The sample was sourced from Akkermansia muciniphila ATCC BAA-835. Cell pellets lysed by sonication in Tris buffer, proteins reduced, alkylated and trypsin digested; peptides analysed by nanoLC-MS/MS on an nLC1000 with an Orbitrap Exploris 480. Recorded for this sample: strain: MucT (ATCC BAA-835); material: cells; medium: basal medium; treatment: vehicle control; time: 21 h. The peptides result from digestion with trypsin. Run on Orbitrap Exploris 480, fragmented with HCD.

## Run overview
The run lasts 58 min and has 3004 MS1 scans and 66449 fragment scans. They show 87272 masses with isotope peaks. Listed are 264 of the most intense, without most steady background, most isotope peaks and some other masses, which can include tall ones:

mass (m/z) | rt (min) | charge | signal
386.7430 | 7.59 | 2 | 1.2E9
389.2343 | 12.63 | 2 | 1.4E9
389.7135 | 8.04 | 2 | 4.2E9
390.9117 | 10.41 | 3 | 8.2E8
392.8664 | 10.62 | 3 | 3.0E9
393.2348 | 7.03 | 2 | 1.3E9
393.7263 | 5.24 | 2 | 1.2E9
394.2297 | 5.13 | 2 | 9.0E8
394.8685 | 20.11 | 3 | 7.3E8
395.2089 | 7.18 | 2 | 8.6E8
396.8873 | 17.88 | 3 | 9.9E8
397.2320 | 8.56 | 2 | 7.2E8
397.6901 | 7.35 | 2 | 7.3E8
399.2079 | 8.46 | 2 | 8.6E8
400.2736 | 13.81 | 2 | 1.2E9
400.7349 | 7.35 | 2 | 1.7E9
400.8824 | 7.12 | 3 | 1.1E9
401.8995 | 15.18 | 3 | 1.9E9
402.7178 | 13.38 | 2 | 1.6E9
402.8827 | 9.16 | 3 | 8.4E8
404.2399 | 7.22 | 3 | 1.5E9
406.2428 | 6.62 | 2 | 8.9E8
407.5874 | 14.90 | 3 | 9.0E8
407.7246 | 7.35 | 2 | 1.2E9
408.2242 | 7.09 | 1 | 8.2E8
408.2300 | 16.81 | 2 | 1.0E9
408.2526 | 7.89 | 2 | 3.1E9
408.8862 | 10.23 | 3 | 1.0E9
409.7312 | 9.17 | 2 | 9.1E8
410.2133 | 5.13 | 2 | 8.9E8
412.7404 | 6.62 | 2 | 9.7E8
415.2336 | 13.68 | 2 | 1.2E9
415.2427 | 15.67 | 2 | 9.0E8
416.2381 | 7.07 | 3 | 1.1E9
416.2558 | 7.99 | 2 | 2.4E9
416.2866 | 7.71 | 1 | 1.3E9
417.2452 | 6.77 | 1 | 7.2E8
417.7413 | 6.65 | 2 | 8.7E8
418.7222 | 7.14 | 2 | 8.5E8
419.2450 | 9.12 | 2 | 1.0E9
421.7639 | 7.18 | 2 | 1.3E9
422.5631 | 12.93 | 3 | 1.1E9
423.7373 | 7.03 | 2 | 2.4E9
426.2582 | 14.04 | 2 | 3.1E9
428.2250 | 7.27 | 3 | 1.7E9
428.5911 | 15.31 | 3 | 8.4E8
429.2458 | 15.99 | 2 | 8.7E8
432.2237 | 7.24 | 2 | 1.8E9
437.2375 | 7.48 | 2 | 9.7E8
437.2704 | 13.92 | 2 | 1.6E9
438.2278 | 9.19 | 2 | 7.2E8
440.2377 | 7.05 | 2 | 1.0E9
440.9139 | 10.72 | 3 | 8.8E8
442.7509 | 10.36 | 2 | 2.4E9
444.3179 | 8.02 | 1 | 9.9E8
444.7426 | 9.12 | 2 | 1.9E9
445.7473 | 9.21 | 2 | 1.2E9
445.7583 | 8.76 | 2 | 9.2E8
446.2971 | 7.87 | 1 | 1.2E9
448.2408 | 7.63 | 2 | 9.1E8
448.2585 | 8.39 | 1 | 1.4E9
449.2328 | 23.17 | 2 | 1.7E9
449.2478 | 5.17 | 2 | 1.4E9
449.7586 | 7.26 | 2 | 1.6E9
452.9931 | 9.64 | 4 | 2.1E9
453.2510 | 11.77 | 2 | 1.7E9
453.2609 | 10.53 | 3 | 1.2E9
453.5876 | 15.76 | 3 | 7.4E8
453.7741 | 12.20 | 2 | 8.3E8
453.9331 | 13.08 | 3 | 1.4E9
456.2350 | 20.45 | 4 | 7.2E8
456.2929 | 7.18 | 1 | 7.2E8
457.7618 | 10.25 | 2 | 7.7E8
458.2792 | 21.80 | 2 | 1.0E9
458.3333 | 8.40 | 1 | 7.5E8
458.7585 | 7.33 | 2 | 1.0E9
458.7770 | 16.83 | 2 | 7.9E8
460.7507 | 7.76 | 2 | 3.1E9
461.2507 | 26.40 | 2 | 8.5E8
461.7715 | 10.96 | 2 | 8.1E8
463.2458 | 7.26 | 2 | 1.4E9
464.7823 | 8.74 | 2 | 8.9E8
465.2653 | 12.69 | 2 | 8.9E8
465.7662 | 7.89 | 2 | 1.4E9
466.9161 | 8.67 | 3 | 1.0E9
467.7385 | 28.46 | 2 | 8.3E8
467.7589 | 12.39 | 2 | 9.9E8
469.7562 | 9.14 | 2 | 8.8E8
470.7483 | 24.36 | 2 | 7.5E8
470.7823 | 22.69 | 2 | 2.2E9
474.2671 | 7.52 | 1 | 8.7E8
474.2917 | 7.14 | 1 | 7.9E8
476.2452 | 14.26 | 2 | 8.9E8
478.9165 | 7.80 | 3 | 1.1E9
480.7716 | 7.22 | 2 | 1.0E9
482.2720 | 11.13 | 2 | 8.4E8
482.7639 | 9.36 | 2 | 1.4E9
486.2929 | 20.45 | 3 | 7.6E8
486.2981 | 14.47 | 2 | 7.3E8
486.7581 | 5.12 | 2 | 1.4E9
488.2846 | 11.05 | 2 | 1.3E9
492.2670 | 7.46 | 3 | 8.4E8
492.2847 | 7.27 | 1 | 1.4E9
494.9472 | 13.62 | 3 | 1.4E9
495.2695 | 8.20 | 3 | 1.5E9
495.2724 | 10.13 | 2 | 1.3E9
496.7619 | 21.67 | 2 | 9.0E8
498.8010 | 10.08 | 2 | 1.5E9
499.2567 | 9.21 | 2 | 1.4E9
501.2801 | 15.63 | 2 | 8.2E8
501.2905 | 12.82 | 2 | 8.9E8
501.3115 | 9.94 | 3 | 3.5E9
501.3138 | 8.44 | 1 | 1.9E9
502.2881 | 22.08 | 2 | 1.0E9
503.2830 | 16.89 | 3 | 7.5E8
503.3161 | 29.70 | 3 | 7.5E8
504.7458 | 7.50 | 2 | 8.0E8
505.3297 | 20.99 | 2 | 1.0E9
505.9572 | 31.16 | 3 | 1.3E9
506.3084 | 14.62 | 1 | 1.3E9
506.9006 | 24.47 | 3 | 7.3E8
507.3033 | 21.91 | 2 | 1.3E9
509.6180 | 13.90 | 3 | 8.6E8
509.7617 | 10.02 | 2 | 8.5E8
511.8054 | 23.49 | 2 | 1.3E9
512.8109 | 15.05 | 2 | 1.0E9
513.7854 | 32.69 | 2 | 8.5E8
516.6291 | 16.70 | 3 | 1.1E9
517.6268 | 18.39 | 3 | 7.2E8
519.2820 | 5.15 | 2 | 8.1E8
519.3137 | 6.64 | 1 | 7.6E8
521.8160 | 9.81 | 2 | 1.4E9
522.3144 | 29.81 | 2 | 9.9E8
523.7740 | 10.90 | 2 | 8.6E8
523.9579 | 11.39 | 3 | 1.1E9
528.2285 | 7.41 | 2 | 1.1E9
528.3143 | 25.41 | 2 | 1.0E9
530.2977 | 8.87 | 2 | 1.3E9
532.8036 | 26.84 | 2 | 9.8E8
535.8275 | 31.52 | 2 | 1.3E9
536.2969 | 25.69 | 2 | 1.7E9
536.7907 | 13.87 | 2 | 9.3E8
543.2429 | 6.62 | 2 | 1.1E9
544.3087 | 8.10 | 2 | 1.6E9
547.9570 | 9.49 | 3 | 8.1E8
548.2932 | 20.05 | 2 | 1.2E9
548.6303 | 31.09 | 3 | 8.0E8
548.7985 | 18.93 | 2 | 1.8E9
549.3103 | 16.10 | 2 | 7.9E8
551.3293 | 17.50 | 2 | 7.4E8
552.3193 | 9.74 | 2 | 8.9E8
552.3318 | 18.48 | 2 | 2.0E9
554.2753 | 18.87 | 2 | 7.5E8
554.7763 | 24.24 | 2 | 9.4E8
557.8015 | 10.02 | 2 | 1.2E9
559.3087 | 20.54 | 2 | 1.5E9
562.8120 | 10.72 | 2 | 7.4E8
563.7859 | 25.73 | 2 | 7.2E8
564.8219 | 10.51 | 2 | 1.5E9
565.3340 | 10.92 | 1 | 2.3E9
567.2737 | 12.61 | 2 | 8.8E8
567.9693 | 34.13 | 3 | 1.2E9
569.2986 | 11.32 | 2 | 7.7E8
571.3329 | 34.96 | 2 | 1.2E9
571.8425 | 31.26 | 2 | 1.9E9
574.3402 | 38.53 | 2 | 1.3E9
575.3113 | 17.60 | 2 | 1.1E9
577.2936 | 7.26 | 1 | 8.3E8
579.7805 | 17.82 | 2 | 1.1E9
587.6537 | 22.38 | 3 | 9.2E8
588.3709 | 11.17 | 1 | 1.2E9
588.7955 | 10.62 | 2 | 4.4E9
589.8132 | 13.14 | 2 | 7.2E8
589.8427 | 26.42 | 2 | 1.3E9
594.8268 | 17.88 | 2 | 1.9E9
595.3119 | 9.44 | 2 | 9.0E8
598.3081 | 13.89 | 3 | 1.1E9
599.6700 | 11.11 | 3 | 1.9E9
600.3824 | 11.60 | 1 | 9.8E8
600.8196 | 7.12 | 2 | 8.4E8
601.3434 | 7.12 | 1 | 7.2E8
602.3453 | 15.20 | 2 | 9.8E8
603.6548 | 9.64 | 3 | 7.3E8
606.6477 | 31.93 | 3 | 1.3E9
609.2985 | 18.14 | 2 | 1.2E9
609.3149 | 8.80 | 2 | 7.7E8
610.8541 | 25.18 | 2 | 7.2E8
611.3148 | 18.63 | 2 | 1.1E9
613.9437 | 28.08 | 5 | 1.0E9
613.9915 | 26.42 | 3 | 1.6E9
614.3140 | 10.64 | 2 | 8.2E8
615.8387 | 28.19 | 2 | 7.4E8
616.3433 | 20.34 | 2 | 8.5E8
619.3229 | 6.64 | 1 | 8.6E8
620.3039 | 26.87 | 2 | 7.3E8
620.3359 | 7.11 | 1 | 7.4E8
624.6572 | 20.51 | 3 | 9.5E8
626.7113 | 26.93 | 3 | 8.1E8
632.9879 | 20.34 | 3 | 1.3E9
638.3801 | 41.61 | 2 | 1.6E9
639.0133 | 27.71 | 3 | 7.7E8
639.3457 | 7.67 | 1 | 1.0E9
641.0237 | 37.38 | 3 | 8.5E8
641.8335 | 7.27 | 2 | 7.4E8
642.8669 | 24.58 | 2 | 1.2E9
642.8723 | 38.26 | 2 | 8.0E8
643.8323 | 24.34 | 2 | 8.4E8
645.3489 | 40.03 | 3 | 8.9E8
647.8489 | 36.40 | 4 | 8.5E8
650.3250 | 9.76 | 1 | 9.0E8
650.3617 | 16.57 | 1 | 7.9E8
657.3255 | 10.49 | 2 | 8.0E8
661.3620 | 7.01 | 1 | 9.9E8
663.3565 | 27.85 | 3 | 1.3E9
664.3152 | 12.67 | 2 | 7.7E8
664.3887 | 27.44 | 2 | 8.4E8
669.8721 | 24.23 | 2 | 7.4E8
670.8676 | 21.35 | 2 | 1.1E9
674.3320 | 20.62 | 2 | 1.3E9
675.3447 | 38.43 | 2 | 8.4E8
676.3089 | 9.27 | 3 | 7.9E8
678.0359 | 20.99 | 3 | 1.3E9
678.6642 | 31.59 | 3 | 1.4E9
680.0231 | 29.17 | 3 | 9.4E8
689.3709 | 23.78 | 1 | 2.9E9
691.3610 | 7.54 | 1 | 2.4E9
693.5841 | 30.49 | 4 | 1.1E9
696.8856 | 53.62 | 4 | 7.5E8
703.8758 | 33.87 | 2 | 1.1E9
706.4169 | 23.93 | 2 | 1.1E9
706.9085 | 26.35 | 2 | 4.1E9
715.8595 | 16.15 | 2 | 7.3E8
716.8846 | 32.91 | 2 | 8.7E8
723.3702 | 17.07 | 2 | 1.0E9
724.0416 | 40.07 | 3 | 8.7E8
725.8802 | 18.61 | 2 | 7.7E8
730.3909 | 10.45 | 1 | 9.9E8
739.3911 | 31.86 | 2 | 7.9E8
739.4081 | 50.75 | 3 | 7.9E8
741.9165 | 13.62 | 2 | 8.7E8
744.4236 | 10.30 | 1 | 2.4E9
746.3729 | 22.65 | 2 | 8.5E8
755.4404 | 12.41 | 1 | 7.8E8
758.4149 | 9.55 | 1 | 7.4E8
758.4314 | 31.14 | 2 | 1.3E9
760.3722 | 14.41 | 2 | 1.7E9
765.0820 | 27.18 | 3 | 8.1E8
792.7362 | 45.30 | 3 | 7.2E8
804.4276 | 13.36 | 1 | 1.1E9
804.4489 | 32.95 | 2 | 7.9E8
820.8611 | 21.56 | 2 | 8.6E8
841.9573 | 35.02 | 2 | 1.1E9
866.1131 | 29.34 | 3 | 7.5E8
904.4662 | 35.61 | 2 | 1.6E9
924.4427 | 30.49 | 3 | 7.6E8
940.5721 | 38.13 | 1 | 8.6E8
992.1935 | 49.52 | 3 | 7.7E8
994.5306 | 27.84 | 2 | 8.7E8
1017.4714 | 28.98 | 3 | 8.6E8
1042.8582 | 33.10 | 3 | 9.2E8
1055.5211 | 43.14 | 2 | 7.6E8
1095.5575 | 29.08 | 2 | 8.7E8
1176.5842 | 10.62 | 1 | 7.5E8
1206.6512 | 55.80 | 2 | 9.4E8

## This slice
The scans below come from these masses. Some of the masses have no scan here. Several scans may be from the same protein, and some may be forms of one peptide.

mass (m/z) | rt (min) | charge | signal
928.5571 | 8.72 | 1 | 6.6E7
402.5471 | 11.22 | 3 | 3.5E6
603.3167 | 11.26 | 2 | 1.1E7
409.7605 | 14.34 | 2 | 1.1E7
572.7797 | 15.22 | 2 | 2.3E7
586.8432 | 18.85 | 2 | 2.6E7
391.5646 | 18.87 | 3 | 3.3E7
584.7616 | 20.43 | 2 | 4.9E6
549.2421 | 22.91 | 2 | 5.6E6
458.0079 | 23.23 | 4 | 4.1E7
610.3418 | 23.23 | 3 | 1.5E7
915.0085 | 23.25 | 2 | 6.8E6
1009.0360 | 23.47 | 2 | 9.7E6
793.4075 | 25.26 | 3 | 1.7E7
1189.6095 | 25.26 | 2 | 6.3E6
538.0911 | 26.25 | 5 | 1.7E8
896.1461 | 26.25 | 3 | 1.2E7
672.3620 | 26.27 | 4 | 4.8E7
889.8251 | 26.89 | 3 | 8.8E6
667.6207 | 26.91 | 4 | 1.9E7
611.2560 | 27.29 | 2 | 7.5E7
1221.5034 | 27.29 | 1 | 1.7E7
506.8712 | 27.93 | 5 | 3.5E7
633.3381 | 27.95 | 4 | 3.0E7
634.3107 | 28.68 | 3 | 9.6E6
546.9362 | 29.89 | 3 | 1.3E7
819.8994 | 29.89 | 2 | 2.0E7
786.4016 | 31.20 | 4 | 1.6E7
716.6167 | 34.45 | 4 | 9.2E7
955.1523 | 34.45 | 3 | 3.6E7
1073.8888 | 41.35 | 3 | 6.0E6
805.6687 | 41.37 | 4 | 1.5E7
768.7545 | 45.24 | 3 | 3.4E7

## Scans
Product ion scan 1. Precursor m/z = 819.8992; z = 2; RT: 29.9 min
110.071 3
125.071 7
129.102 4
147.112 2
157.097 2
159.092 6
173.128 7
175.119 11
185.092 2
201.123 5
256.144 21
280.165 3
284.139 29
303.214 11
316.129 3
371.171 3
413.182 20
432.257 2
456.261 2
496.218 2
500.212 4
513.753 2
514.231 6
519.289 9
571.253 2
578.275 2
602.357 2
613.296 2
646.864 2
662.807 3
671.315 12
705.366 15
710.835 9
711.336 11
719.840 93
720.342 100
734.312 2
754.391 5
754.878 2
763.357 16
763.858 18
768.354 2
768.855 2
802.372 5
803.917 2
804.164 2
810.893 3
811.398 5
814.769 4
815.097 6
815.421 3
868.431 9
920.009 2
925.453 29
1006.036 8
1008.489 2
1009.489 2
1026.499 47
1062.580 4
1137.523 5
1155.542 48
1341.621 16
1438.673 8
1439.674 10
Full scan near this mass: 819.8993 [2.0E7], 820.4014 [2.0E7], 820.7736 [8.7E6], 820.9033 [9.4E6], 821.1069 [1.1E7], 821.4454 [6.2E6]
Match: LSPWETGYWSEKR [very strong, 99%]
Protein: oligopeptidase A (Amuc_2167, B2UPU6)
Identified fragments:
  157.097 SP-CO internal
  159.092 Imm-W
  173.128 a2
  175.119 y1
  185.092 SP internal
  201.123 b2
  256.144 PW-CO internal
  280.165 b3-H2O
  284.139 PW internal
  303.214 y2
  316.129 WE internal
  371.171 SPW internal
  413.182 PWE internal
  432.257 y3
  500.212 SPWE internal
  513.753 y8^2+
  514.231 PWET internal
  519.289 y4
  571.253 PWETG internal
  578.275 y9^2+
  613.296 b5
  662.807 y10-NH3^2+
  671.315 y10^2+
  705.366 y5
  710.835 y11-H2O^2+
  711.336 y11-H2O^2+ 13C
  719.840 y11^2+
  720.342 y11^2+ 13C
  734.312 PWETGY internal
  763.357 y12^2+
  763.858 y12^2+ 13C
  810.893 prec-H2O^2+
  811.398 prec-H2O^2+ 13C
  868.431 y6
  925.453 y7
  1008.489 y8-H2O
  1009.489 y8-H2O 13C
  1026.499 y8
  1137.523 y9-H2O
  1155.542 y9
  1341.621 y10
  1438.673 y11
  1439.674 y11 13C

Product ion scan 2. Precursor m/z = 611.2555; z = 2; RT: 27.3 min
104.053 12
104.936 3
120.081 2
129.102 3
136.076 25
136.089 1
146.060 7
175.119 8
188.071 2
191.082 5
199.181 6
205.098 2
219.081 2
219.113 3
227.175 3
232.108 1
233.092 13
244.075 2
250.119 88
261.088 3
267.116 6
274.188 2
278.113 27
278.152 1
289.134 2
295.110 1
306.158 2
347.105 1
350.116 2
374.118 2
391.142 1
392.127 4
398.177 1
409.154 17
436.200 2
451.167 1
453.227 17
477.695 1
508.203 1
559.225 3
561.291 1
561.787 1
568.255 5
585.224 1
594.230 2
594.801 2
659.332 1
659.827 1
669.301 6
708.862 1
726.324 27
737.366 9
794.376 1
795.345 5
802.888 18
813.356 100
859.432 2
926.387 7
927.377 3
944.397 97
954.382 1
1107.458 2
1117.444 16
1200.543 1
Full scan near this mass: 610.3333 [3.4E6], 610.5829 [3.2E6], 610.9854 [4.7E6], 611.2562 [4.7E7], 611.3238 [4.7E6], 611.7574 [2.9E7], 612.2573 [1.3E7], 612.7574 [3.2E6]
Match: NYMSGTDFMR [very strong, 99%]
Protein: oligopeptidase A (Amuc_2167, B2UPU6)
Identified fragments:
  104.053 Imm-M
  120.081 Imm-F
  136.076 Imm-Y
  175.119 y1
  219.081 MS internal
  250.119 a2
  261.088 b2-NH3
  267.116 YM-CO internal
  278.113 b2
  289.134 y2-NH3
  295.110 YM internal
  306.158 y2
  391.142 b3-H2O
  392.127 b3-NH3
  398.177 y7-H2O^2+
  409.154 b3
  436.200 y3-NH3
  453.227 y3
  568.255 y4
  669.301 y5
  726.324 y6
  795.345 y7-H2O
  813.356 y7
  926.387 y8-H2O
  927.377 y8-NH3
  944.397 y8
  1107.458 y9

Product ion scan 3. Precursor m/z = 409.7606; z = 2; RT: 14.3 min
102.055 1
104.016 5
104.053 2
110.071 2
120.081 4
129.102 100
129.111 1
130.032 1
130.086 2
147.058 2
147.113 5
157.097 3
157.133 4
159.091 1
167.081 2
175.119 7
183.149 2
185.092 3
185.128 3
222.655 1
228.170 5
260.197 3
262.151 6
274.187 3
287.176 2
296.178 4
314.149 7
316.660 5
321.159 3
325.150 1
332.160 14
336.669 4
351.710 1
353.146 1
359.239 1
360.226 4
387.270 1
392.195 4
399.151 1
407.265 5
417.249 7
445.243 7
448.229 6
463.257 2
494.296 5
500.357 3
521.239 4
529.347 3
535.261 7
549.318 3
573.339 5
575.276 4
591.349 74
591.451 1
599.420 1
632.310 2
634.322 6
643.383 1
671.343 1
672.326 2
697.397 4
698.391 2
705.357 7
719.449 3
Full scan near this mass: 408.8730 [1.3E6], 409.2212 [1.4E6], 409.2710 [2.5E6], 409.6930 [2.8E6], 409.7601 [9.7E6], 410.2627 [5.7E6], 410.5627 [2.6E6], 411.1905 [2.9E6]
Match: VKPSFLK [very strong, 99%]
Protein: oligopeptidase A (Amuc_2167, B2UPU6)
Identified fragments:
  120.081 Imm-F
  129.102 y1-H2O
  130.086 y1-NH3
  147.113 y1
  228.170 b2
  260.197 y2
  287.176 y5-H2O^2+
  296.178 y5^2+
  314.149 PSF-H2O internal
  332.160 PSF internal
  351.710 y6-NH3^2+
  360.226 y6^2+
  407.265 y3
  445.243 PSFL internal
  494.296 y4
  573.339 y5-H2O
  591.349 y5
  719.449 y6

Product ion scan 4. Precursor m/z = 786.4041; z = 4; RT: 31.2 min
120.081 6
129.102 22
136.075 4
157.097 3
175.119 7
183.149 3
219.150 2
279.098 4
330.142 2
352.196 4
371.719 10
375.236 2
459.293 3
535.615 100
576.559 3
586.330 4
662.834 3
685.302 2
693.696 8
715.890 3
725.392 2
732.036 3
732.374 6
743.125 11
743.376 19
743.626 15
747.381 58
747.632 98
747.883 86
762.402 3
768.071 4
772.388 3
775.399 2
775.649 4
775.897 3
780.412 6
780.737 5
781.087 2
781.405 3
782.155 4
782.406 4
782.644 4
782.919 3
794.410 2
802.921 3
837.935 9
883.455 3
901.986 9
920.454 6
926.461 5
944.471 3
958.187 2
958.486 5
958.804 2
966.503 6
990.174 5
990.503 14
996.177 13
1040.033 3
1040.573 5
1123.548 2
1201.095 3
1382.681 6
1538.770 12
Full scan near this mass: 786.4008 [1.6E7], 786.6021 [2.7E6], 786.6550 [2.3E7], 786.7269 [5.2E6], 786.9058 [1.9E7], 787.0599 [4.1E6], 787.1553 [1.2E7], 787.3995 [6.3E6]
Match: GVPLEETDERILADYRVPMTDRGPSVAR [strong, 90%]
Protein: oligopeptidase A (Amuc_2167, B2UPU6)
Identified fragments:
  129.102 a2
  136.075 Imm-Y
  157.097 b2
  175.119 y1
  371.719 y7^2+
  535.615 y14^3+
  586.330 y6
  685.302 PLEETD internal
  747.381 y26^4+
  747.632 y26^4+ 13C
  747.883 y26^4+ 13C2
  768.071 y20^3+
  782.155 prec-NH3^4+
  782.406 prec-NH3^4+ 13C
  794.410 y14-NH3^2+
  802.921 y14^2+
  920.454 b16-H2O^2+
  990.174 b27^3+
  990.503 b27^3+ 13C
  996.177 y26^3+
  1201.095 b21^2+
  1538.770 b14

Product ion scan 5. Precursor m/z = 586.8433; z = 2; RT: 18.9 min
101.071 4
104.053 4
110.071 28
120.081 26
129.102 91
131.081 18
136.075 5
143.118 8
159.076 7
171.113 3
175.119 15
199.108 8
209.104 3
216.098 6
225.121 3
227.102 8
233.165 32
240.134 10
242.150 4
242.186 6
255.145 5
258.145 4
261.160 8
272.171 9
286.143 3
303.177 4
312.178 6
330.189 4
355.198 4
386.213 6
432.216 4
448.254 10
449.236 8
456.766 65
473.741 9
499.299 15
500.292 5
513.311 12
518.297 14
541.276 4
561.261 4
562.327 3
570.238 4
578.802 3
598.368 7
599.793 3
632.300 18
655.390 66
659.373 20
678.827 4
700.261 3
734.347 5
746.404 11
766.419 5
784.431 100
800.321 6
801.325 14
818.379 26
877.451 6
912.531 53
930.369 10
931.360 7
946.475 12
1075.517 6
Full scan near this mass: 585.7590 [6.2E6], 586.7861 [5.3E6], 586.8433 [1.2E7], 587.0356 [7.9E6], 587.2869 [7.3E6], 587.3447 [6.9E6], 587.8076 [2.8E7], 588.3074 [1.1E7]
Match: FLKEGVLNPR [very strong, 99%]
Protein: oligopeptidase A (Amuc_2167, B2UPU6)
Identified fragments:
  120.081 Imm-F
  175.119 y1
  233.165 a2
  240.134 KE-H2O internal
  242.186 LK internal
  255.145 y2-NH3
  258.145 KE internal
  261.160 b2
  272.171 y2
  386.213 y3
  448.254 y8-NH3^2+
  456.766 y8^2+
  499.299 y4
  500.292 b4-H2O
  513.311 y9^2+
  518.297 b4
  598.368 y5
  655.390 y6
  766.419 y7-H2O
  784.431 y7
  912.531 y8

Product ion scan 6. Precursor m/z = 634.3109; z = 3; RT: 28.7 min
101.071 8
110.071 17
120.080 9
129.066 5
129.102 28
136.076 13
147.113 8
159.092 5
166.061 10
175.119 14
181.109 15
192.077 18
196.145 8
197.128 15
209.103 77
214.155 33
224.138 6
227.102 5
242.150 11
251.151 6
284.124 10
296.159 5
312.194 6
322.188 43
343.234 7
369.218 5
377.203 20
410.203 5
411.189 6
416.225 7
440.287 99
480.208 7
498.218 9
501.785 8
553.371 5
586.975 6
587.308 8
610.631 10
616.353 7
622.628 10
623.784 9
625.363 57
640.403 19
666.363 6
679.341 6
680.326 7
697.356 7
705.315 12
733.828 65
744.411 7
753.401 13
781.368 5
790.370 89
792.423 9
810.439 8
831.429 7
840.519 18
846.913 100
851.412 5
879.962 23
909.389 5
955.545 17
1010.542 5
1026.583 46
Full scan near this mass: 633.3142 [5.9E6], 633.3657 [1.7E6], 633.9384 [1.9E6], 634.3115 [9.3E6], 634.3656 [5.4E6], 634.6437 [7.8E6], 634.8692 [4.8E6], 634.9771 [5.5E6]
Match: AHLLGYGCFADYATSRR [strong, 90%]
Protein: oligopeptidase A (Amuc_2167, B2UPU6)
Identified fragments:
  110.071 Imm-H
  120.080 Imm-F
  136.076 Imm-Y
  175.119 y1
  181.109 a2
  209.103 b2
  251.151 y4-H2O^2+
  322.188 b3
  377.203 y6^2+
  416.225 ATSR internal
  610.631 y16^3+
  623.784 y11^2+
  705.315 y12^2+
  733.828 y13^2+
  753.401 y6
  781.368 y14-H2O^2+
  790.370 y14^2+
  846.913 y15^2+
Probable second peptide in the scan: QIADSLSIPPVK (2+), giving y1 147.113, b2 242.150, y3 343.234, y4 440.287, y5 553.371, y6 640.403, y8 840.519, y9 955.545, y10 1026.583

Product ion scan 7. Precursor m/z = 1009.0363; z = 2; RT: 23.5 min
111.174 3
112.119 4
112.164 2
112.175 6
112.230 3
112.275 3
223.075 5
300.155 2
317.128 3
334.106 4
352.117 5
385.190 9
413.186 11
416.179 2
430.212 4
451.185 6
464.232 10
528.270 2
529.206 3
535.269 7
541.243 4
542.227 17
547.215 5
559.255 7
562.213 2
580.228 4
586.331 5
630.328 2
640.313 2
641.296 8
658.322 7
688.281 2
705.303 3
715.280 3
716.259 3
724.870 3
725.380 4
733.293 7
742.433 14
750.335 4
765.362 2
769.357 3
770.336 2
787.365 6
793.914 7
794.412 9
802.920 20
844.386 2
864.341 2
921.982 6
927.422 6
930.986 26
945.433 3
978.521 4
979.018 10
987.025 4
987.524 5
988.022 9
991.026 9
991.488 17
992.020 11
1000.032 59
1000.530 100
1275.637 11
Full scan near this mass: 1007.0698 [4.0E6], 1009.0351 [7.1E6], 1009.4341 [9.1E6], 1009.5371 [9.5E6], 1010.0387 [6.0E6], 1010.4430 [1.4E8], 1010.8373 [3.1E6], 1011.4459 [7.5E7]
Match: ILADYRVPMTDRGPSVAR [weak, 60%] / another sequence or form [weak, 40%]
Protein: oligopeptidase A (Amuc_2167, B2UPU6), if the peptide is right
Identified fragments:
  300.155 LAD internal
  586.331 y6
  742.433 y7
  793.914 y14-H2O^2+
  794.412 y14-NH3^2+
  802.920 y14^2+
  921.982 b17^2+
  1000.032 prec-H2O^2+
  1000.530 prec-NH3^2+
  1275.637 b11

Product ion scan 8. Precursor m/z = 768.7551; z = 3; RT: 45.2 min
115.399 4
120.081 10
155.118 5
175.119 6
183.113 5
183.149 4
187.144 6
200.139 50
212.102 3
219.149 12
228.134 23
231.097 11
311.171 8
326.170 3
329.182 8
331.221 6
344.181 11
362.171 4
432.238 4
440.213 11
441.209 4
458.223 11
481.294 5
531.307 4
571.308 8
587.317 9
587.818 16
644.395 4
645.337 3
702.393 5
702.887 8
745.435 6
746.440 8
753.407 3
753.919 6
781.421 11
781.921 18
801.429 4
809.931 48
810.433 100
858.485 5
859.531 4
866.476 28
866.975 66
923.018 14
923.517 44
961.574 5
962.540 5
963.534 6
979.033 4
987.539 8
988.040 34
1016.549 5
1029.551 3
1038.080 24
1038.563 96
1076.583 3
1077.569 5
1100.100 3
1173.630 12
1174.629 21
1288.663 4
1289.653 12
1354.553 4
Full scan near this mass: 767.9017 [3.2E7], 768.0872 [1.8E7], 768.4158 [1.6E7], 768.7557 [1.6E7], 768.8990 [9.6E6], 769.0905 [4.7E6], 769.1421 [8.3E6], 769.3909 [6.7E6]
Match: none found

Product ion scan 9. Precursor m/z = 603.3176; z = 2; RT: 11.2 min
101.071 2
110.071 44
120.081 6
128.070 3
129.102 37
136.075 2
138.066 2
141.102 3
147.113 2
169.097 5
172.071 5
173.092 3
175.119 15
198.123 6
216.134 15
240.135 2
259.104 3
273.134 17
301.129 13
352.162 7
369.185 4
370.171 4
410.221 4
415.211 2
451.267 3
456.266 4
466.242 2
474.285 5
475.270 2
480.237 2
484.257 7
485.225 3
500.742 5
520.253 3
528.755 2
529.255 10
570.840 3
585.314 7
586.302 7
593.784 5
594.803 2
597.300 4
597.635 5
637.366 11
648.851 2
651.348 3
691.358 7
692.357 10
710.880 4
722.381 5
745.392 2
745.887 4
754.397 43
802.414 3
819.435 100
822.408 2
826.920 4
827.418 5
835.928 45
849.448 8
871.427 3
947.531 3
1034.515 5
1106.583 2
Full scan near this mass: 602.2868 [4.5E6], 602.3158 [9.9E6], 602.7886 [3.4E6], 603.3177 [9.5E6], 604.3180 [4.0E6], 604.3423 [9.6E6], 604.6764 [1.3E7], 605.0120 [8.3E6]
Match: GNSKPAAELYR [very strong, 99%]
Protein: oligopeptidase A (Amuc_2167, B2UPU6)
Identified fragments:
  136.075 Imm-Y
  172.071 b2
  175.119 y1
  240.135 PAA internal
  259.104 b3
  369.185 b4-H2O
  370.171 b4-NH3
  410.221 y7^2+
  451.267 y3
  466.242 b5-H2O
  484.257 b5
  594.803 prec-NH3^2+
  651.348 y5
  722.381 y6
  802.414 y7-NH3
  819.435 y7
  947.531 y8

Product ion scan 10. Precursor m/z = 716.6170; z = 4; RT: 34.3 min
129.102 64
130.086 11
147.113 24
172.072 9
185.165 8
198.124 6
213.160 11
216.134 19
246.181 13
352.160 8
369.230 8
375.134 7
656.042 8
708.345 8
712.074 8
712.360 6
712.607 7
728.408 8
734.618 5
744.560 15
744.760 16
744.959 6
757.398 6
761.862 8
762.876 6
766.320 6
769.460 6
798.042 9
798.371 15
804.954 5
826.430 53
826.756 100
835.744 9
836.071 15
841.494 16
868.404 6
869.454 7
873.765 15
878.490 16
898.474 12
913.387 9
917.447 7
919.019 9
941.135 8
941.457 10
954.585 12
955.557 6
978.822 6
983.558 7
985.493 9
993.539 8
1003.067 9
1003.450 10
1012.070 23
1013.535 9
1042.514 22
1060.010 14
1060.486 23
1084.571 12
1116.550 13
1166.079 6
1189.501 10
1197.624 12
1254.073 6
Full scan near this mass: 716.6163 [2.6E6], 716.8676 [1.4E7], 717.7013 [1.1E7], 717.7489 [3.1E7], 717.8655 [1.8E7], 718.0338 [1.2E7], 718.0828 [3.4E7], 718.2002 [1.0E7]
Match: GNSKPAAELYRDFMGRDPDAEALLVK [strong, 90%]
Protein: oligopeptidase A (Amuc_2167, B2UPU6)
Identified fragments:
  129.102 y1-H2O
  130.086 y1-NH3
  147.113 y1
  172.072 b2
  246.181 y2
  712.360 prec-NH3^4+
  712.607 prec-NH3^4+ 13C
  798.042 b22^3+
  798.371 b22^3+ 13C
  826.430 y22^3+
  835.744 b23^3+
  836.071 b23^3+ 13C
  955.557 y9

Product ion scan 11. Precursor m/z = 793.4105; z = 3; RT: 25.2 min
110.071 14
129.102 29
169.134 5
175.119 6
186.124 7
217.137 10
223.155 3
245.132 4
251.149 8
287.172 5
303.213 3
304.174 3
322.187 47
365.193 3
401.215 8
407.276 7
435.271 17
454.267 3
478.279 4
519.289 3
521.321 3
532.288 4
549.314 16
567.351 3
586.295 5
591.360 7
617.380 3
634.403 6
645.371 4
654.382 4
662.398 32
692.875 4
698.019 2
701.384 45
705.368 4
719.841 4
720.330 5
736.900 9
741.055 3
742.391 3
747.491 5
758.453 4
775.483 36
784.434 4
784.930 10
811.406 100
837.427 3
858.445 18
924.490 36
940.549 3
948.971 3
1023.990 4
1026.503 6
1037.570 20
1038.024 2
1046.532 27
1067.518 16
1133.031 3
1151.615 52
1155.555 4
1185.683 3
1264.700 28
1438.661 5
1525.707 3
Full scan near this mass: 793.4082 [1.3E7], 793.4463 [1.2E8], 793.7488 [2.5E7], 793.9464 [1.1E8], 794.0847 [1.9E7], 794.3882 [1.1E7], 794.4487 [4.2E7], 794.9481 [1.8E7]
Against scan 1, this peptide measures about 739.43 Da heavier. Recurring here: scan 1's y1, y2, y4, y5, y8, y9, y11 and y11^2+. Shifted by that mass: scan 1's b2 to 940.549 (b9 here).
Match: TGKPVEKLSPWETGYWSEKR [strong, 90%]
Protein: oligopeptidase A (Amuc_2167, B2UPU6)
Identified fragments:
  175.119 y1
  287.172 b3
  303.213 y2
  519.289 y4
  698.019 y17^3+
  705.368 y5
  719.841 y11^2+
  837.427 b15^2+
  940.549 b9
  1026.503 y8
  1038.024 y17-NH3^2+
  1046.532 y17^2+
  1155.555 y9
  1438.661 y11
  1525.707 y12
Probable second peptide in the scan: IAHLNLLPQGQPER (2+), giving b3 322.187, y3 401.215, b4 435.271, b5 549.314, y5 586.295, b6 662.398, b7 775.483, y7 811.406, y8 924.490, y9 1037.570, y10 1151.615, y11 1264.700

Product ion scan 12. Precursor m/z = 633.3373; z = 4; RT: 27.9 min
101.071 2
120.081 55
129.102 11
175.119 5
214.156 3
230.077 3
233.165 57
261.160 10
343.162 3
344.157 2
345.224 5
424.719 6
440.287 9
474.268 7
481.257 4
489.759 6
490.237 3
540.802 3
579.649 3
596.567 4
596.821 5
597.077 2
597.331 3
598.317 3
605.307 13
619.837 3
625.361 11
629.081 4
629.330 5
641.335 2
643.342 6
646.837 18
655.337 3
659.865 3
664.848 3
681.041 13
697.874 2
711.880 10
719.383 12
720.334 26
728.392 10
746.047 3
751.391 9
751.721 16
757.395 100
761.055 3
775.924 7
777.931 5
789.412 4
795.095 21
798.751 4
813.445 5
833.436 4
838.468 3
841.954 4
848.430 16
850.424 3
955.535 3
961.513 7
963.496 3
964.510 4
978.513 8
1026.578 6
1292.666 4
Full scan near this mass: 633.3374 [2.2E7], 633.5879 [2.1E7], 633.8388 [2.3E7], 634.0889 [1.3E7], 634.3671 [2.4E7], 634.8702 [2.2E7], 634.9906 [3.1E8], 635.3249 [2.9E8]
Match: FINDLHDRVKPSFLKDMEAVR [very strong, 99%]
Protein: oligopeptidase A (Amuc_2167, B2UPU6)
Identified fragments:
  120.081 Imm-F
  175.119 y1
  230.077 ND internal
  233.165 a2
  261.160 b2
  343.162 IND internal
  345.224 y3
  424.719 y7^2+
  474.268 y4
  481.257 y8^2+
  596.567 y20^4+
  596.821 y20^4+ 13C
  597.077 y20^4+ 13C2
  597.331 y20^4+ 13C3
  598.317 y10^2+
  605.307 y5
  619.837 b10^2+
  629.081 prec-NH3^4+
  629.330 prec-NH3^4+ 13C
  643.342 y16^3+
  646.837 y11^2+
  681.041 y17^3+
  711.880 b12^2+
  719.383 y18^3+
  720.334 y6
  757.395 y19^3+
  795.095 y20^3+
  833.436 b14-NH3^2+
  838.468 y14^2+
  841.954 b14^2+
  848.430 y7
  961.513 y8
  964.510 y16^2+
  1292.666 y11

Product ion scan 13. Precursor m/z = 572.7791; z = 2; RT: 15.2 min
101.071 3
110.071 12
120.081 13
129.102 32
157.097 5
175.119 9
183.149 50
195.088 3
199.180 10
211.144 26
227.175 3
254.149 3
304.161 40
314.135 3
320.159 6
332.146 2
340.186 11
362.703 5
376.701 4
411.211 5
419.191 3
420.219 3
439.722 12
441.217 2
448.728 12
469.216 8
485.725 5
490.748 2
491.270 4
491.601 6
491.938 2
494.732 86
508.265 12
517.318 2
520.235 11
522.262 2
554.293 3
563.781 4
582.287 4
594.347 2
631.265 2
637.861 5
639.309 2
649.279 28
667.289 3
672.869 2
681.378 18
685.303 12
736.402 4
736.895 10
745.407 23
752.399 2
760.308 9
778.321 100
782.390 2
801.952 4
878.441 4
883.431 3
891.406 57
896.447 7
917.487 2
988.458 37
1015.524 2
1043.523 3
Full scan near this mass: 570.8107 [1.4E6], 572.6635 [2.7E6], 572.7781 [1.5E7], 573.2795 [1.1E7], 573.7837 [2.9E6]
Match: GVPLEETDER [very strong, 99%]
Protein: oligopeptidase A (Amuc_2167, B2UPU6)
Identified fragments:
  129.102 a2
  157.097 b2
  175.119 y1
  183.149 PL-CO internal
  211.144 PL internal
  254.149 b3
  304.161 y2
  340.186 PLE internal
  419.191 y3
  485.725 y8-H2O^2+
  494.732 y8^2+
  520.235 y4
  631.265 y5-H2O
  649.279 y5
  685.303 PLEETD internal
  760.308 y6-H2O
  778.321 y6
  891.406 y7
  988.458 y8

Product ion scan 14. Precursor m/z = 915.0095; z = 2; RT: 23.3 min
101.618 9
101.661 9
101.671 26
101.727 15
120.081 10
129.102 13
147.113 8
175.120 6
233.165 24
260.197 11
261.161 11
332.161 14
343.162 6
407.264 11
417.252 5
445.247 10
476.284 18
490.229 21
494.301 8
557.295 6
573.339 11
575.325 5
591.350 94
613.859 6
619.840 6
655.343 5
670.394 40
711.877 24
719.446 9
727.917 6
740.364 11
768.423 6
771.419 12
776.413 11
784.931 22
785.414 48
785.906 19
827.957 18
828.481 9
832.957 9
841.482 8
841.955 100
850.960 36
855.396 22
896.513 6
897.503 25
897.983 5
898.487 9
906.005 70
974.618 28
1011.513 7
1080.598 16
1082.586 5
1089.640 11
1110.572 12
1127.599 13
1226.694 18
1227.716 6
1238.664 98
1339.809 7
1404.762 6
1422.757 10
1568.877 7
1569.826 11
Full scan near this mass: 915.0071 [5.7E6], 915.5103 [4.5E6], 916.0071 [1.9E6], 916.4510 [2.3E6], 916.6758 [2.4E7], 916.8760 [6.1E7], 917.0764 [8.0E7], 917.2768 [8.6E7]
Relative to scan 12, this peptide measures about 701.32 Da lighter. Recurring here: that scan's b2, b10^2+, b12^2+ and b14^2+. Moved by the same mass, divided by the ion's charge: scan 12's y7 to 147.113 (y1 here), y8 to 260.197 (y2 here), y11 to 591.350 (y5 here), y16^2+ to 613.859 (y10^2+ here).
Match: FINDLHDRVKPSFLK [very strong, 99%]
Protein: oligopeptidase A (Amuc_2167, B2UPU6)
Identified fragments:
  120.081 Imm-F
  129.102 y1-H2O
  147.113 y1
  233.165 a2
  260.197 y2
  261.161 b2
  332.161 PSF internal
  343.162 IND internal
  407.264 y3
  445.247 PSFL internal
  476.284 y4-H2O
  490.229 b4
  494.301 y4
  573.339 y5-H2O
  591.350 y5
  613.859 y10^2+
  619.840 b10^2+
  670.394 y11^2+
  711.877 b12^2+
  719.446 y6
  727.917 y12^2+
  740.364 b6
  776.413 b13-H2O^2+
  784.931 y13^2+
  785.414 b13^2+
  832.957 b14-H2O^2+
  841.482 y14^2+
  841.955 b14^2+
  855.396 b7
  906.005 prec-H2O^2+
  974.618 y8
  1011.513 b8
  1089.640 y9
  1110.572 b9
  1226.694 y10
  1238.664 b10
  1339.809 y11
  1404.762 b12-H2O
  1422.757 b12
  1568.877 y13
  1569.826 b13

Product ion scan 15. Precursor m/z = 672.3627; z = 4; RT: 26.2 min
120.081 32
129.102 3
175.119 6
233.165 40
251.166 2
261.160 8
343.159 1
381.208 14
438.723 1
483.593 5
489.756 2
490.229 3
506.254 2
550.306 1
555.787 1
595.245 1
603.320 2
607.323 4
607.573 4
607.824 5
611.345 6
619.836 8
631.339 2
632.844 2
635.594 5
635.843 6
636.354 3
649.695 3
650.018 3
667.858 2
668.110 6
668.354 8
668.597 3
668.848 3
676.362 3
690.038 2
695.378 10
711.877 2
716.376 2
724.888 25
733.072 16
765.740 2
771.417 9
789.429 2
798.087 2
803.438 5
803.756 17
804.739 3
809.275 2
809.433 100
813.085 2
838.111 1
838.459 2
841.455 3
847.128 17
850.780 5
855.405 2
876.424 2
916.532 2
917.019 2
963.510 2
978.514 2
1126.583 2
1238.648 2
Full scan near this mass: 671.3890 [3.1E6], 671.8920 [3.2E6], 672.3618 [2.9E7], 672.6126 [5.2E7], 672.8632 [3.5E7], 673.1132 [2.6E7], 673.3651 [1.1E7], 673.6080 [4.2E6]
Compared with scan 12, this peptide measures about 156.10 Da heavier. Shared peaks include scan 12's b2, b10^2+, b12^2+ and y1. Shifted by that mass, divided by the ion's charge: that scan's y6 to 876.424 (y7 here), y10^2+ to 676.362 (y11^2+ here), y11^2+ to 724.888 (y12^2+ here), y14^2+ to 916.532 (y15^2+ here), y16^3+ to 695.378 (y17^3+ here).
Match: FINDLHDRVKPSFLKDMEAVRR [very strong, 99%]
Protein: oligopeptidase A (Amuc_2167, B2UPU6)
Identified fragments:
  120.081 Imm-F
  175.119 y1
  233.165 a2
  251.166 y4^2+
  261.160 b2
  343.159 IND internal
  381.208 y6^2+
  438.723 y7^2+
  483.593 y12^3+
  490.229 b4
  506.254 b8^2+
  550.306 y9-H2O^2+
  555.787 b9^2+
  603.320 b5
  607.323 y20^4+
  607.573 y20^4+ 13C
  607.824 y20^4+ 13C2
  611.345 y15^3+
  619.836 b10^2+
  632.844 y10^2+
  635.594 y21^4+
  635.843 y21^4+ 13C
  649.695 y16^3+
  667.858 prec-H2O^4+
  668.110 prec-NH3^4+
  668.354 b11^2+
  676.362 y11^2+
  695.378 y17^3+
  711.877 b12^2+
  716.376 y12-NH3^2+
  724.888 y12^2+
  733.072 y18^3+
  771.417 y19^3+
  809.433 y20^3+
  838.111 b21^3+
  838.459 y14^2+
  847.128 y21^3+
  855.405 b7
  876.424 y7
  916.532 y15^2+
  963.510 b16^2+
  1238.648 b10

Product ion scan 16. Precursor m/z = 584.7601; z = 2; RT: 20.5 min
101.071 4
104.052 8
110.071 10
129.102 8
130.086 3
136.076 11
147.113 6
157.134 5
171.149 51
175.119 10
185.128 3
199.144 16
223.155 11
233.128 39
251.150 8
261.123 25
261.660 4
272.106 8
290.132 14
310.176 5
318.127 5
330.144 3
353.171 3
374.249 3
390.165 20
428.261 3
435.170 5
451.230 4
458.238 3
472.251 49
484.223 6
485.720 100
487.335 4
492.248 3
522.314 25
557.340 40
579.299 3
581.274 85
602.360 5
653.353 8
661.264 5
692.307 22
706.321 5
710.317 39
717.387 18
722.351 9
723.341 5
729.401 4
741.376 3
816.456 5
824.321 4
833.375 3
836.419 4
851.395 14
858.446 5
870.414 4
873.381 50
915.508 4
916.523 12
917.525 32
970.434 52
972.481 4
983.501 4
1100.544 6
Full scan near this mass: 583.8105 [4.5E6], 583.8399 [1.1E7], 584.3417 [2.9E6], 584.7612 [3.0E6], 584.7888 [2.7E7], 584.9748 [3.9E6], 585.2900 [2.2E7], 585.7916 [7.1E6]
Match: MWEGSC(pam)SIGK [very weak, 35%] / another sequence or form [moderate, 65%]
Protein: oligopeptidase A (Amuc_2167, B2UPU6), if the peptide is right
Identified fragments:
  104.052 Imm-M
  129.102 y1-H2O
  130.086 y1-NH3
  147.113 y1
  290.132 a2
  318.127 b2
  353.171 y7-NH3^2+
  722.351 y7
  833.375 y8-H2O
  851.395 y8

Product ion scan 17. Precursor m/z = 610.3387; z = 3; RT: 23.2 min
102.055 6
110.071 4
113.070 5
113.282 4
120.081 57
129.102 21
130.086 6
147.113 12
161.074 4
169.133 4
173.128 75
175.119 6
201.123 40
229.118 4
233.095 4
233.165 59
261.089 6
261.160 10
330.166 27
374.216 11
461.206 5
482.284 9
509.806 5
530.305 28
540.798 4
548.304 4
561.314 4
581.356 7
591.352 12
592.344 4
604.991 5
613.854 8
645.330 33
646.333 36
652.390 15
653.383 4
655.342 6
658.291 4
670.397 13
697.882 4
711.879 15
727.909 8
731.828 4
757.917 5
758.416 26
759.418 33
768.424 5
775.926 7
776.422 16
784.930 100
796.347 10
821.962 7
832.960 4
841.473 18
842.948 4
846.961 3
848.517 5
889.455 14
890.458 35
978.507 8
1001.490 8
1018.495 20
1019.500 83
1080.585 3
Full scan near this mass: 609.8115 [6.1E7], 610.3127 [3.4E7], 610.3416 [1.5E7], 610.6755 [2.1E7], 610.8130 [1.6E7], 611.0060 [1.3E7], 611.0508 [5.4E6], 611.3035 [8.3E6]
The same neutral mass as scan 14, in a different charge state and at about the same time. Shared peaks include scan 14's b12^2+, y1, y5, y10^2+, y11^2+, y12^2+, y13^2+ and y14^2+.
Match: FINDLHDRVKPSFLK [very strong, 99%]
Protein: oligopeptidase A (Amuc_2167, B2UPU6)
Identified fragments:
  110.071 Imm-H
  120.081 Imm-F
  129.102 y1-H2O
  130.086 y1-NH3
  147.113 y1
  233.165 a2
  261.160 b2
  561.314 y14^3+
  591.352 y5
  613.854 y10^2+
  670.397 y11^2+
  711.879 b12^2+
  727.909 y12^2+
  775.926 y13-H2O^2+
  784.930 y13^2+
  841.473 y14^2+
Probable second peptide in the scan: TVEMLDGVQAR (2+), giving y1 175.119, b2 201.123, b3 330.166, y3 374.216, b4 461.206, y5 530.305, y6 645.330, y7 758.416, y8 889.455, y9 1018.495

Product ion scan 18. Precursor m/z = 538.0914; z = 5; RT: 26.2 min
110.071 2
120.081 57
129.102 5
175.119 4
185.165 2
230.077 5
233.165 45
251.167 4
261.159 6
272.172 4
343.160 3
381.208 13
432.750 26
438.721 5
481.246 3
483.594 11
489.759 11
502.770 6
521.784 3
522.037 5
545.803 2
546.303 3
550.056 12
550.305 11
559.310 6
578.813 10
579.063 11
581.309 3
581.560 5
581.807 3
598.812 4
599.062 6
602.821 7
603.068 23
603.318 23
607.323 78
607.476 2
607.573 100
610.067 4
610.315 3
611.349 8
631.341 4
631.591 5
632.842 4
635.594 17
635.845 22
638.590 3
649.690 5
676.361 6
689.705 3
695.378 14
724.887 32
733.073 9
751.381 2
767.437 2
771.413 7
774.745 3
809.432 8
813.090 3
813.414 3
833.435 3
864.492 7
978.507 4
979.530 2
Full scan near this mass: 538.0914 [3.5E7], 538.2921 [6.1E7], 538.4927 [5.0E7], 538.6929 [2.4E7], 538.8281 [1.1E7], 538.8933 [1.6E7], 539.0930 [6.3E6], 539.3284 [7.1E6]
Same neutral mass as scan 15, in a different charge state and at about the same time. Recurring here: that scan's y12^2+, y12^3+, y15^3+, y16^3+, y17^3+, y18^3+, y19^3+ and y20^3+.
Match: FINDLHDRVKPSFLKDMEAVRR [very strong, 99%]
Protein: oligopeptidase A (Amuc_2167, B2UPU6)
Identified fragments:
  110.071 Imm-H
  120.081 Imm-F
  175.119 y1
  230.077 ND internal
  233.165 a2
  251.167 y4^2+
  261.159 b2
  343.160 IND internal
  381.208 y6^2+
  438.721 y7^2+
  483.594 y12^3+
  502.770 y8^2+
  550.305 y9-H2O^2+
  559.310 y9^2+
  603.318 b5
  611.349 y15^3+
  632.842 y10^2+
  649.690 y16^3+
  676.361 y11^2+
  695.378 y17^3+
  724.887 y12^2+
  733.073 y18^3+
  771.413 y19^3+
  809.432 y20^3+
  833.435 b14-NH3^2+

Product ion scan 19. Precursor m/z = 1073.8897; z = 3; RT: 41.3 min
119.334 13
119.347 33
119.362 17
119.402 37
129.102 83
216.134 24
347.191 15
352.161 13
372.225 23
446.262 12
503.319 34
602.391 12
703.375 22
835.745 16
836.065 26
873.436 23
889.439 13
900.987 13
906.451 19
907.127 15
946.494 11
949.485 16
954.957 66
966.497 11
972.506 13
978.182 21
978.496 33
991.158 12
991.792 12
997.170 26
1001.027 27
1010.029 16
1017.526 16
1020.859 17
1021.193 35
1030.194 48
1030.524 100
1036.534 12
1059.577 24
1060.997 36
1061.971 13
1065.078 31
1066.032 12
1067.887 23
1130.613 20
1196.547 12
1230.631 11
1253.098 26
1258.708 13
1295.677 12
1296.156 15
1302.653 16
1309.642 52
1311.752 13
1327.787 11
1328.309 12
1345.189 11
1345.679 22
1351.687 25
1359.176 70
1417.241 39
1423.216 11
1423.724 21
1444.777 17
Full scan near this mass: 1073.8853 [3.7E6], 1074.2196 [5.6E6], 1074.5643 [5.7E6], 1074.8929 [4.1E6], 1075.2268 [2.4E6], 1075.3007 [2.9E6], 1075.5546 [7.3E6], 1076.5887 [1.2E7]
Against scan 10, the neutral mass is about 356.21 Da heavier. Shifted by that mass: scan 10's y1 to 503.319 (y5 here), y2 to 602.391 (y6 here), y9 to 1311.752 (y13 here).
Match: GNSKPAAELYRDFMGRDPDAEALLVKSGVL [strong, 90%]
Protein: oligopeptidase A (Amuc_2167, B2UPU6)
Identified fragments:
  372.225 VKSG internal
  503.319 y5
  602.391 y6
  954.957 b17^2+
  1060.997 b19^2+
  1067.887 prec-H2O^3+
  1196.547 b22^2+
  1253.098 b23^2+
  1302.653 b12
  1309.642 b24^2+
  1311.752 y13
  1359.176 b25^2+
  1417.241 y26^2+
  1423.216 b26^2+
  1423.724 b26^2+ 13C
Probable second peptide in the scan: LAERFESLLAKADAWVAEK (2+), giving y3 347.191, y4 446.262, y6 703.375, y8 889.439, b13 1444.777

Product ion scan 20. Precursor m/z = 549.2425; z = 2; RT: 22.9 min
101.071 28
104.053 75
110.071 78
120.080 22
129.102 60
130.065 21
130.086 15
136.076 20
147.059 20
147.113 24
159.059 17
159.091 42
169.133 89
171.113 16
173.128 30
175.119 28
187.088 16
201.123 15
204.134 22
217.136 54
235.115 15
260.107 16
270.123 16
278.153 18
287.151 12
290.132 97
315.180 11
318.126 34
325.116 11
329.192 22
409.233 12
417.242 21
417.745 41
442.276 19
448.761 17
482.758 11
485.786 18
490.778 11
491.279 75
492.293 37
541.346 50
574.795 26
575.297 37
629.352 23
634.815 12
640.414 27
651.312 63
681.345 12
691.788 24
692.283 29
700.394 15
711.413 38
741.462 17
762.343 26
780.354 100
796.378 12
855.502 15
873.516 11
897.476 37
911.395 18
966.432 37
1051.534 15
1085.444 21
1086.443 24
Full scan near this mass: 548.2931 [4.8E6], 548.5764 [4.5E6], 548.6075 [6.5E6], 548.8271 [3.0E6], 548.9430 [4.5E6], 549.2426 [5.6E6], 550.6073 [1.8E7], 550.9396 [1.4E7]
Match: MWEGSCSIGK [very strong, 99%]
Protein: oligopeptidase A (Amuc_2167, B2UPU6)
Identified fragments:
  104.053 Imm-M
  129.102 y1-H2O
  130.086 y1-NH3
  147.113 y1
  159.091 Imm-W
  204.134 y2
  290.132 a2
  318.126 b2
  651.312 y7
  762.343 y8-H2O
  780.354 y8
  966.432 y9
Probable second peptide in the scan: LGANTVVLPGR (2+), giving b2 171.113, y1 175.119, y3 329.192, y4 442.276, y5 541.346, y6 640.414, y7 741.462, y8 855.502

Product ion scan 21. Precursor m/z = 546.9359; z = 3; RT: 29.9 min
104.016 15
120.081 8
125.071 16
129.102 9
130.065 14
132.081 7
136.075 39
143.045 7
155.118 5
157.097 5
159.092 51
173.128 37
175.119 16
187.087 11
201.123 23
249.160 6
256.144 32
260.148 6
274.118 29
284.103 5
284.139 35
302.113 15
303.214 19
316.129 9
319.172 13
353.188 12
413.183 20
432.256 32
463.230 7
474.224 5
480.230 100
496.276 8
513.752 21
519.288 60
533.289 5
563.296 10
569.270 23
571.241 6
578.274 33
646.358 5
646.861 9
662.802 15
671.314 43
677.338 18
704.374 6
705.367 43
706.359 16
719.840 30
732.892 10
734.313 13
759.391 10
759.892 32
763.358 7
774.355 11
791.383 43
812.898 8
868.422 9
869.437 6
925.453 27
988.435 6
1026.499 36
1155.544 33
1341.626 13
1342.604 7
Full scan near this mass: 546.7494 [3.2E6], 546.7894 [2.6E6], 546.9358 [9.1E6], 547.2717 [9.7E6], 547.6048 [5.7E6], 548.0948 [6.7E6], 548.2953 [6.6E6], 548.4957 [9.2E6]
The same neutral mass as scan 1, at another charge and at about the same time. Recurring here: that scan's y8, y8^2+, y9, y9^2+, y10, y10^2+, y11^2+ and y12^2+.
Match: LSPWETGYWSEKR [very strong, 99%]
Protein: oligopeptidase A (Amuc_2167, B2UPU6)
Identified fragments:
  136.075 Imm-Y
  159.092 Imm-W
  173.128 a2
  175.119 y1
  201.123 b2
  256.144 PW-CO internal
  260.148 y4^2+
  274.118 WS internal
  284.139 PW internal
  303.214 y2
  316.129 WE internal
  353.188 y5^2+
  413.183 PWE internal
  432.256 y3
  463.230 y7^2+
  480.230 y11^3+
  513.752 y8^2+
  519.288 y4
  569.270 y9-H2O^2+
  578.274 y9^2+
  662.802 y10-NH3^2+
  671.314 y10^2+
  705.367 y5
  719.840 y11^2+
  734.313 PWETGY internal
  763.358 y12^2+
  868.422 y6
  925.453 y7
  1026.499 y8
  1155.544 y9
  1341.626 y10

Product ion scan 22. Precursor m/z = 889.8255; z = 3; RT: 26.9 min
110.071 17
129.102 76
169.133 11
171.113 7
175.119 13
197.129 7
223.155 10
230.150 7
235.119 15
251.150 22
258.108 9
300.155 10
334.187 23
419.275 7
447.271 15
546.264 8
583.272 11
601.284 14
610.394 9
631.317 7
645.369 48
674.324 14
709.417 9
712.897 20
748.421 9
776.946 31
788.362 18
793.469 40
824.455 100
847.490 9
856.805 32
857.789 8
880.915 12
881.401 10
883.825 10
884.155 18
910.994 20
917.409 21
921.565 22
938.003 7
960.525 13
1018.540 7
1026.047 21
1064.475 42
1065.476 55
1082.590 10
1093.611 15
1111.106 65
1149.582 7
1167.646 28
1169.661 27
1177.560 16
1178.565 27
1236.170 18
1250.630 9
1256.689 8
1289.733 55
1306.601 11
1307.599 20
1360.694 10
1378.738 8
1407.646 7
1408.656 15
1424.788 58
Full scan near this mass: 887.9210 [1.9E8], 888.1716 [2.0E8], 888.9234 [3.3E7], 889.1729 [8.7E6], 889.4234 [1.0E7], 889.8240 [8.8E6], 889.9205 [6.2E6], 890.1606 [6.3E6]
Match: VPHLGLMVGNMTKPVGDKPALLSHR [very strong, 99%]
Protein: oligopeptidase A (Amuc_2167, B2UPU6)
Identified fragments:
  110.071 Imm-H
  169.133 a2
  171.113 LG internal
  175.119 y1
  197.129 b2
  223.155 HL-CO internal
  230.150 TK internal
  235.119 PH internal
  251.150 HL internal
  334.187 b3
  419.275 a4
  447.271 b4
  645.369 y12^2+
  709.417 y13^2+
  748.421 b7
  793.469 y7
  824.455 y23^3+
  847.490 b8
  856.805 y24^3+
  883.825 prec-H2O^3+
  884.155 prec-NH3^3+
  910.994 y17^2+
  921.565 y8
  938.003 b18^2+
  960.525 y18^2+
  1018.540 b10
  1026.047 y19^2+
  1082.590 y20^2+
  1093.611 y10
  1111.106 y21^2+
  1149.582 b11
  1167.646 y22^2+
  1236.170 y23^2+
  1250.630 b12
  1289.733 y12
  1378.738 b13

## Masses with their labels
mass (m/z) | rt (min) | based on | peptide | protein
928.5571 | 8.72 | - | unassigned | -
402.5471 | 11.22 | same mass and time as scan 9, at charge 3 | GNSKPAAELYR | oligopeptidase A (B2UPU6)
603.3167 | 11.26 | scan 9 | GNSKPAAELYR | oligopeptidase A (B2UPU6)
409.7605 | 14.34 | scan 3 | VKPSFLK | oligopeptidase A (B2UPU6)
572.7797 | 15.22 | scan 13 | GVPLEETDER | oligopeptidase A (B2UPU6)
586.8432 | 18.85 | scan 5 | FLKEGVLNPR | oligopeptidase A (B2UPU6)
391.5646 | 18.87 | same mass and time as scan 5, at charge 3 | FLKEGVLNPR | oligopeptidase A (B2UPU6)
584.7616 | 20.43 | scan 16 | MWEGSC(pam)SIGK (only a guess) | oligopeptidase A (B2UPU6), if the peptide is right
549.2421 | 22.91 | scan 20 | MWEGSCSIGK | oligopeptidase A (B2UPU6)
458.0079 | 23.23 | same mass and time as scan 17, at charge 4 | FINDLHDRVKPSFLK | oligopeptidase A (B2UPU6)
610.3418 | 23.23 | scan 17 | FINDLHDRVKPSFLK | oligopeptidase A (B2UPU6)
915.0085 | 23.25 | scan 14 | FINDLHDRVKPSFLK | oligopeptidase A (B2UPU6)
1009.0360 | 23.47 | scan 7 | ILADYRVPMTDRGPSVAR (uncertain) | oligopeptidase A (B2UPU6), if the peptide is right
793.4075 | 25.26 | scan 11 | TGKPVEKLSPWETGYWSEKR | oligopeptidase A (B2UPU6)
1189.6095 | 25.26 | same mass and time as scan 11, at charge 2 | TGKPVEKLSPWETGYWSEKR | oligopeptidase A (B2UPU6)
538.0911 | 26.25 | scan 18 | FINDLHDRVKPSFLKDMEAVRR | oligopeptidase A (B2UPU6)
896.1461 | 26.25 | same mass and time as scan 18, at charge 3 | FINDLHDRVKPSFLKDMEAVRR | oligopeptidase A (B2UPU6)
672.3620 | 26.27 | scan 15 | FINDLHDRVKPSFLKDMEAVRR | oligopeptidase A (B2UPU6)
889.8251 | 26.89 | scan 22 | VPHLGLMVGNMTKPVGDKPALLSHR | oligopeptidase A (B2UPU6)
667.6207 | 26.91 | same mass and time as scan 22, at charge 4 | VPHLGLMVGNMTKPVGDKPALLSHR | oligopeptidase A (B2UPU6)
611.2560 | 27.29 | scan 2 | NYMSGTDFMR | oligopeptidase A (B2UPU6)
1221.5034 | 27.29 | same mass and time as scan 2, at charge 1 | NYMSGTDFMR | oligopeptidase A (B2UPU6)
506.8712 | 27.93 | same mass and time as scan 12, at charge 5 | FINDLHDRVKPSFLKDMEAVR | oligopeptidase A (B2UPU6)
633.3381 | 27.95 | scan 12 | FINDLHDRVKPSFLKDMEAVR | oligopeptidase A (B2UPU6)
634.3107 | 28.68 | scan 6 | AHLLGYGCFADYATSRR | oligopeptidase A (B2UPU6)
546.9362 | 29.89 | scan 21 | LSPWETGYWSEKR | oligopeptidase A (B2UPU6)
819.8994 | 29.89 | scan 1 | LSPWETGYWSEKR | oligopeptidase A (B2UPU6)
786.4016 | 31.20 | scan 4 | GVPLEETDERILADYRVPMTDRGPSVAR | oligopeptidase A (B2UPU6)
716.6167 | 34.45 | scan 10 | GNSKPAAELYRDFMGRDPDAEALLVK | oligopeptidase A (B2UPU6)
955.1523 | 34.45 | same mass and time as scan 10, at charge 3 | GNSKPAAELYRDFMGRDPDAEALLVK | oligopeptidase A (B2UPU6)
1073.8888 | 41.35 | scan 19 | GNSKPAAELYRDFMGRDPDAEALLVKSGVL | oligopeptidase A (B2UPU6)
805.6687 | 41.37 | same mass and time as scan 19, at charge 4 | GNSKPAAELYRDFMGRDPDAEALLVKSGVL | oligopeptidase A (B2UPU6)
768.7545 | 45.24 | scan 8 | unassigned | -

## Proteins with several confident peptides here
- Scans 1, 2, 3, 4, 5, 6, 9, 10, 11, 12, 13, 14, 15, 17, 18, 19, 20, 21 and 22: 16 peptides of oligopeptidase A (Amuc_2167, B2UPU6). These scans cover residues 241-250, 271-287, 298-319, 325-344, 458-482, 560-569, 589-616, 649-658 and 671-700 of its 700 residues. Scans 7 and 16 may belong here too.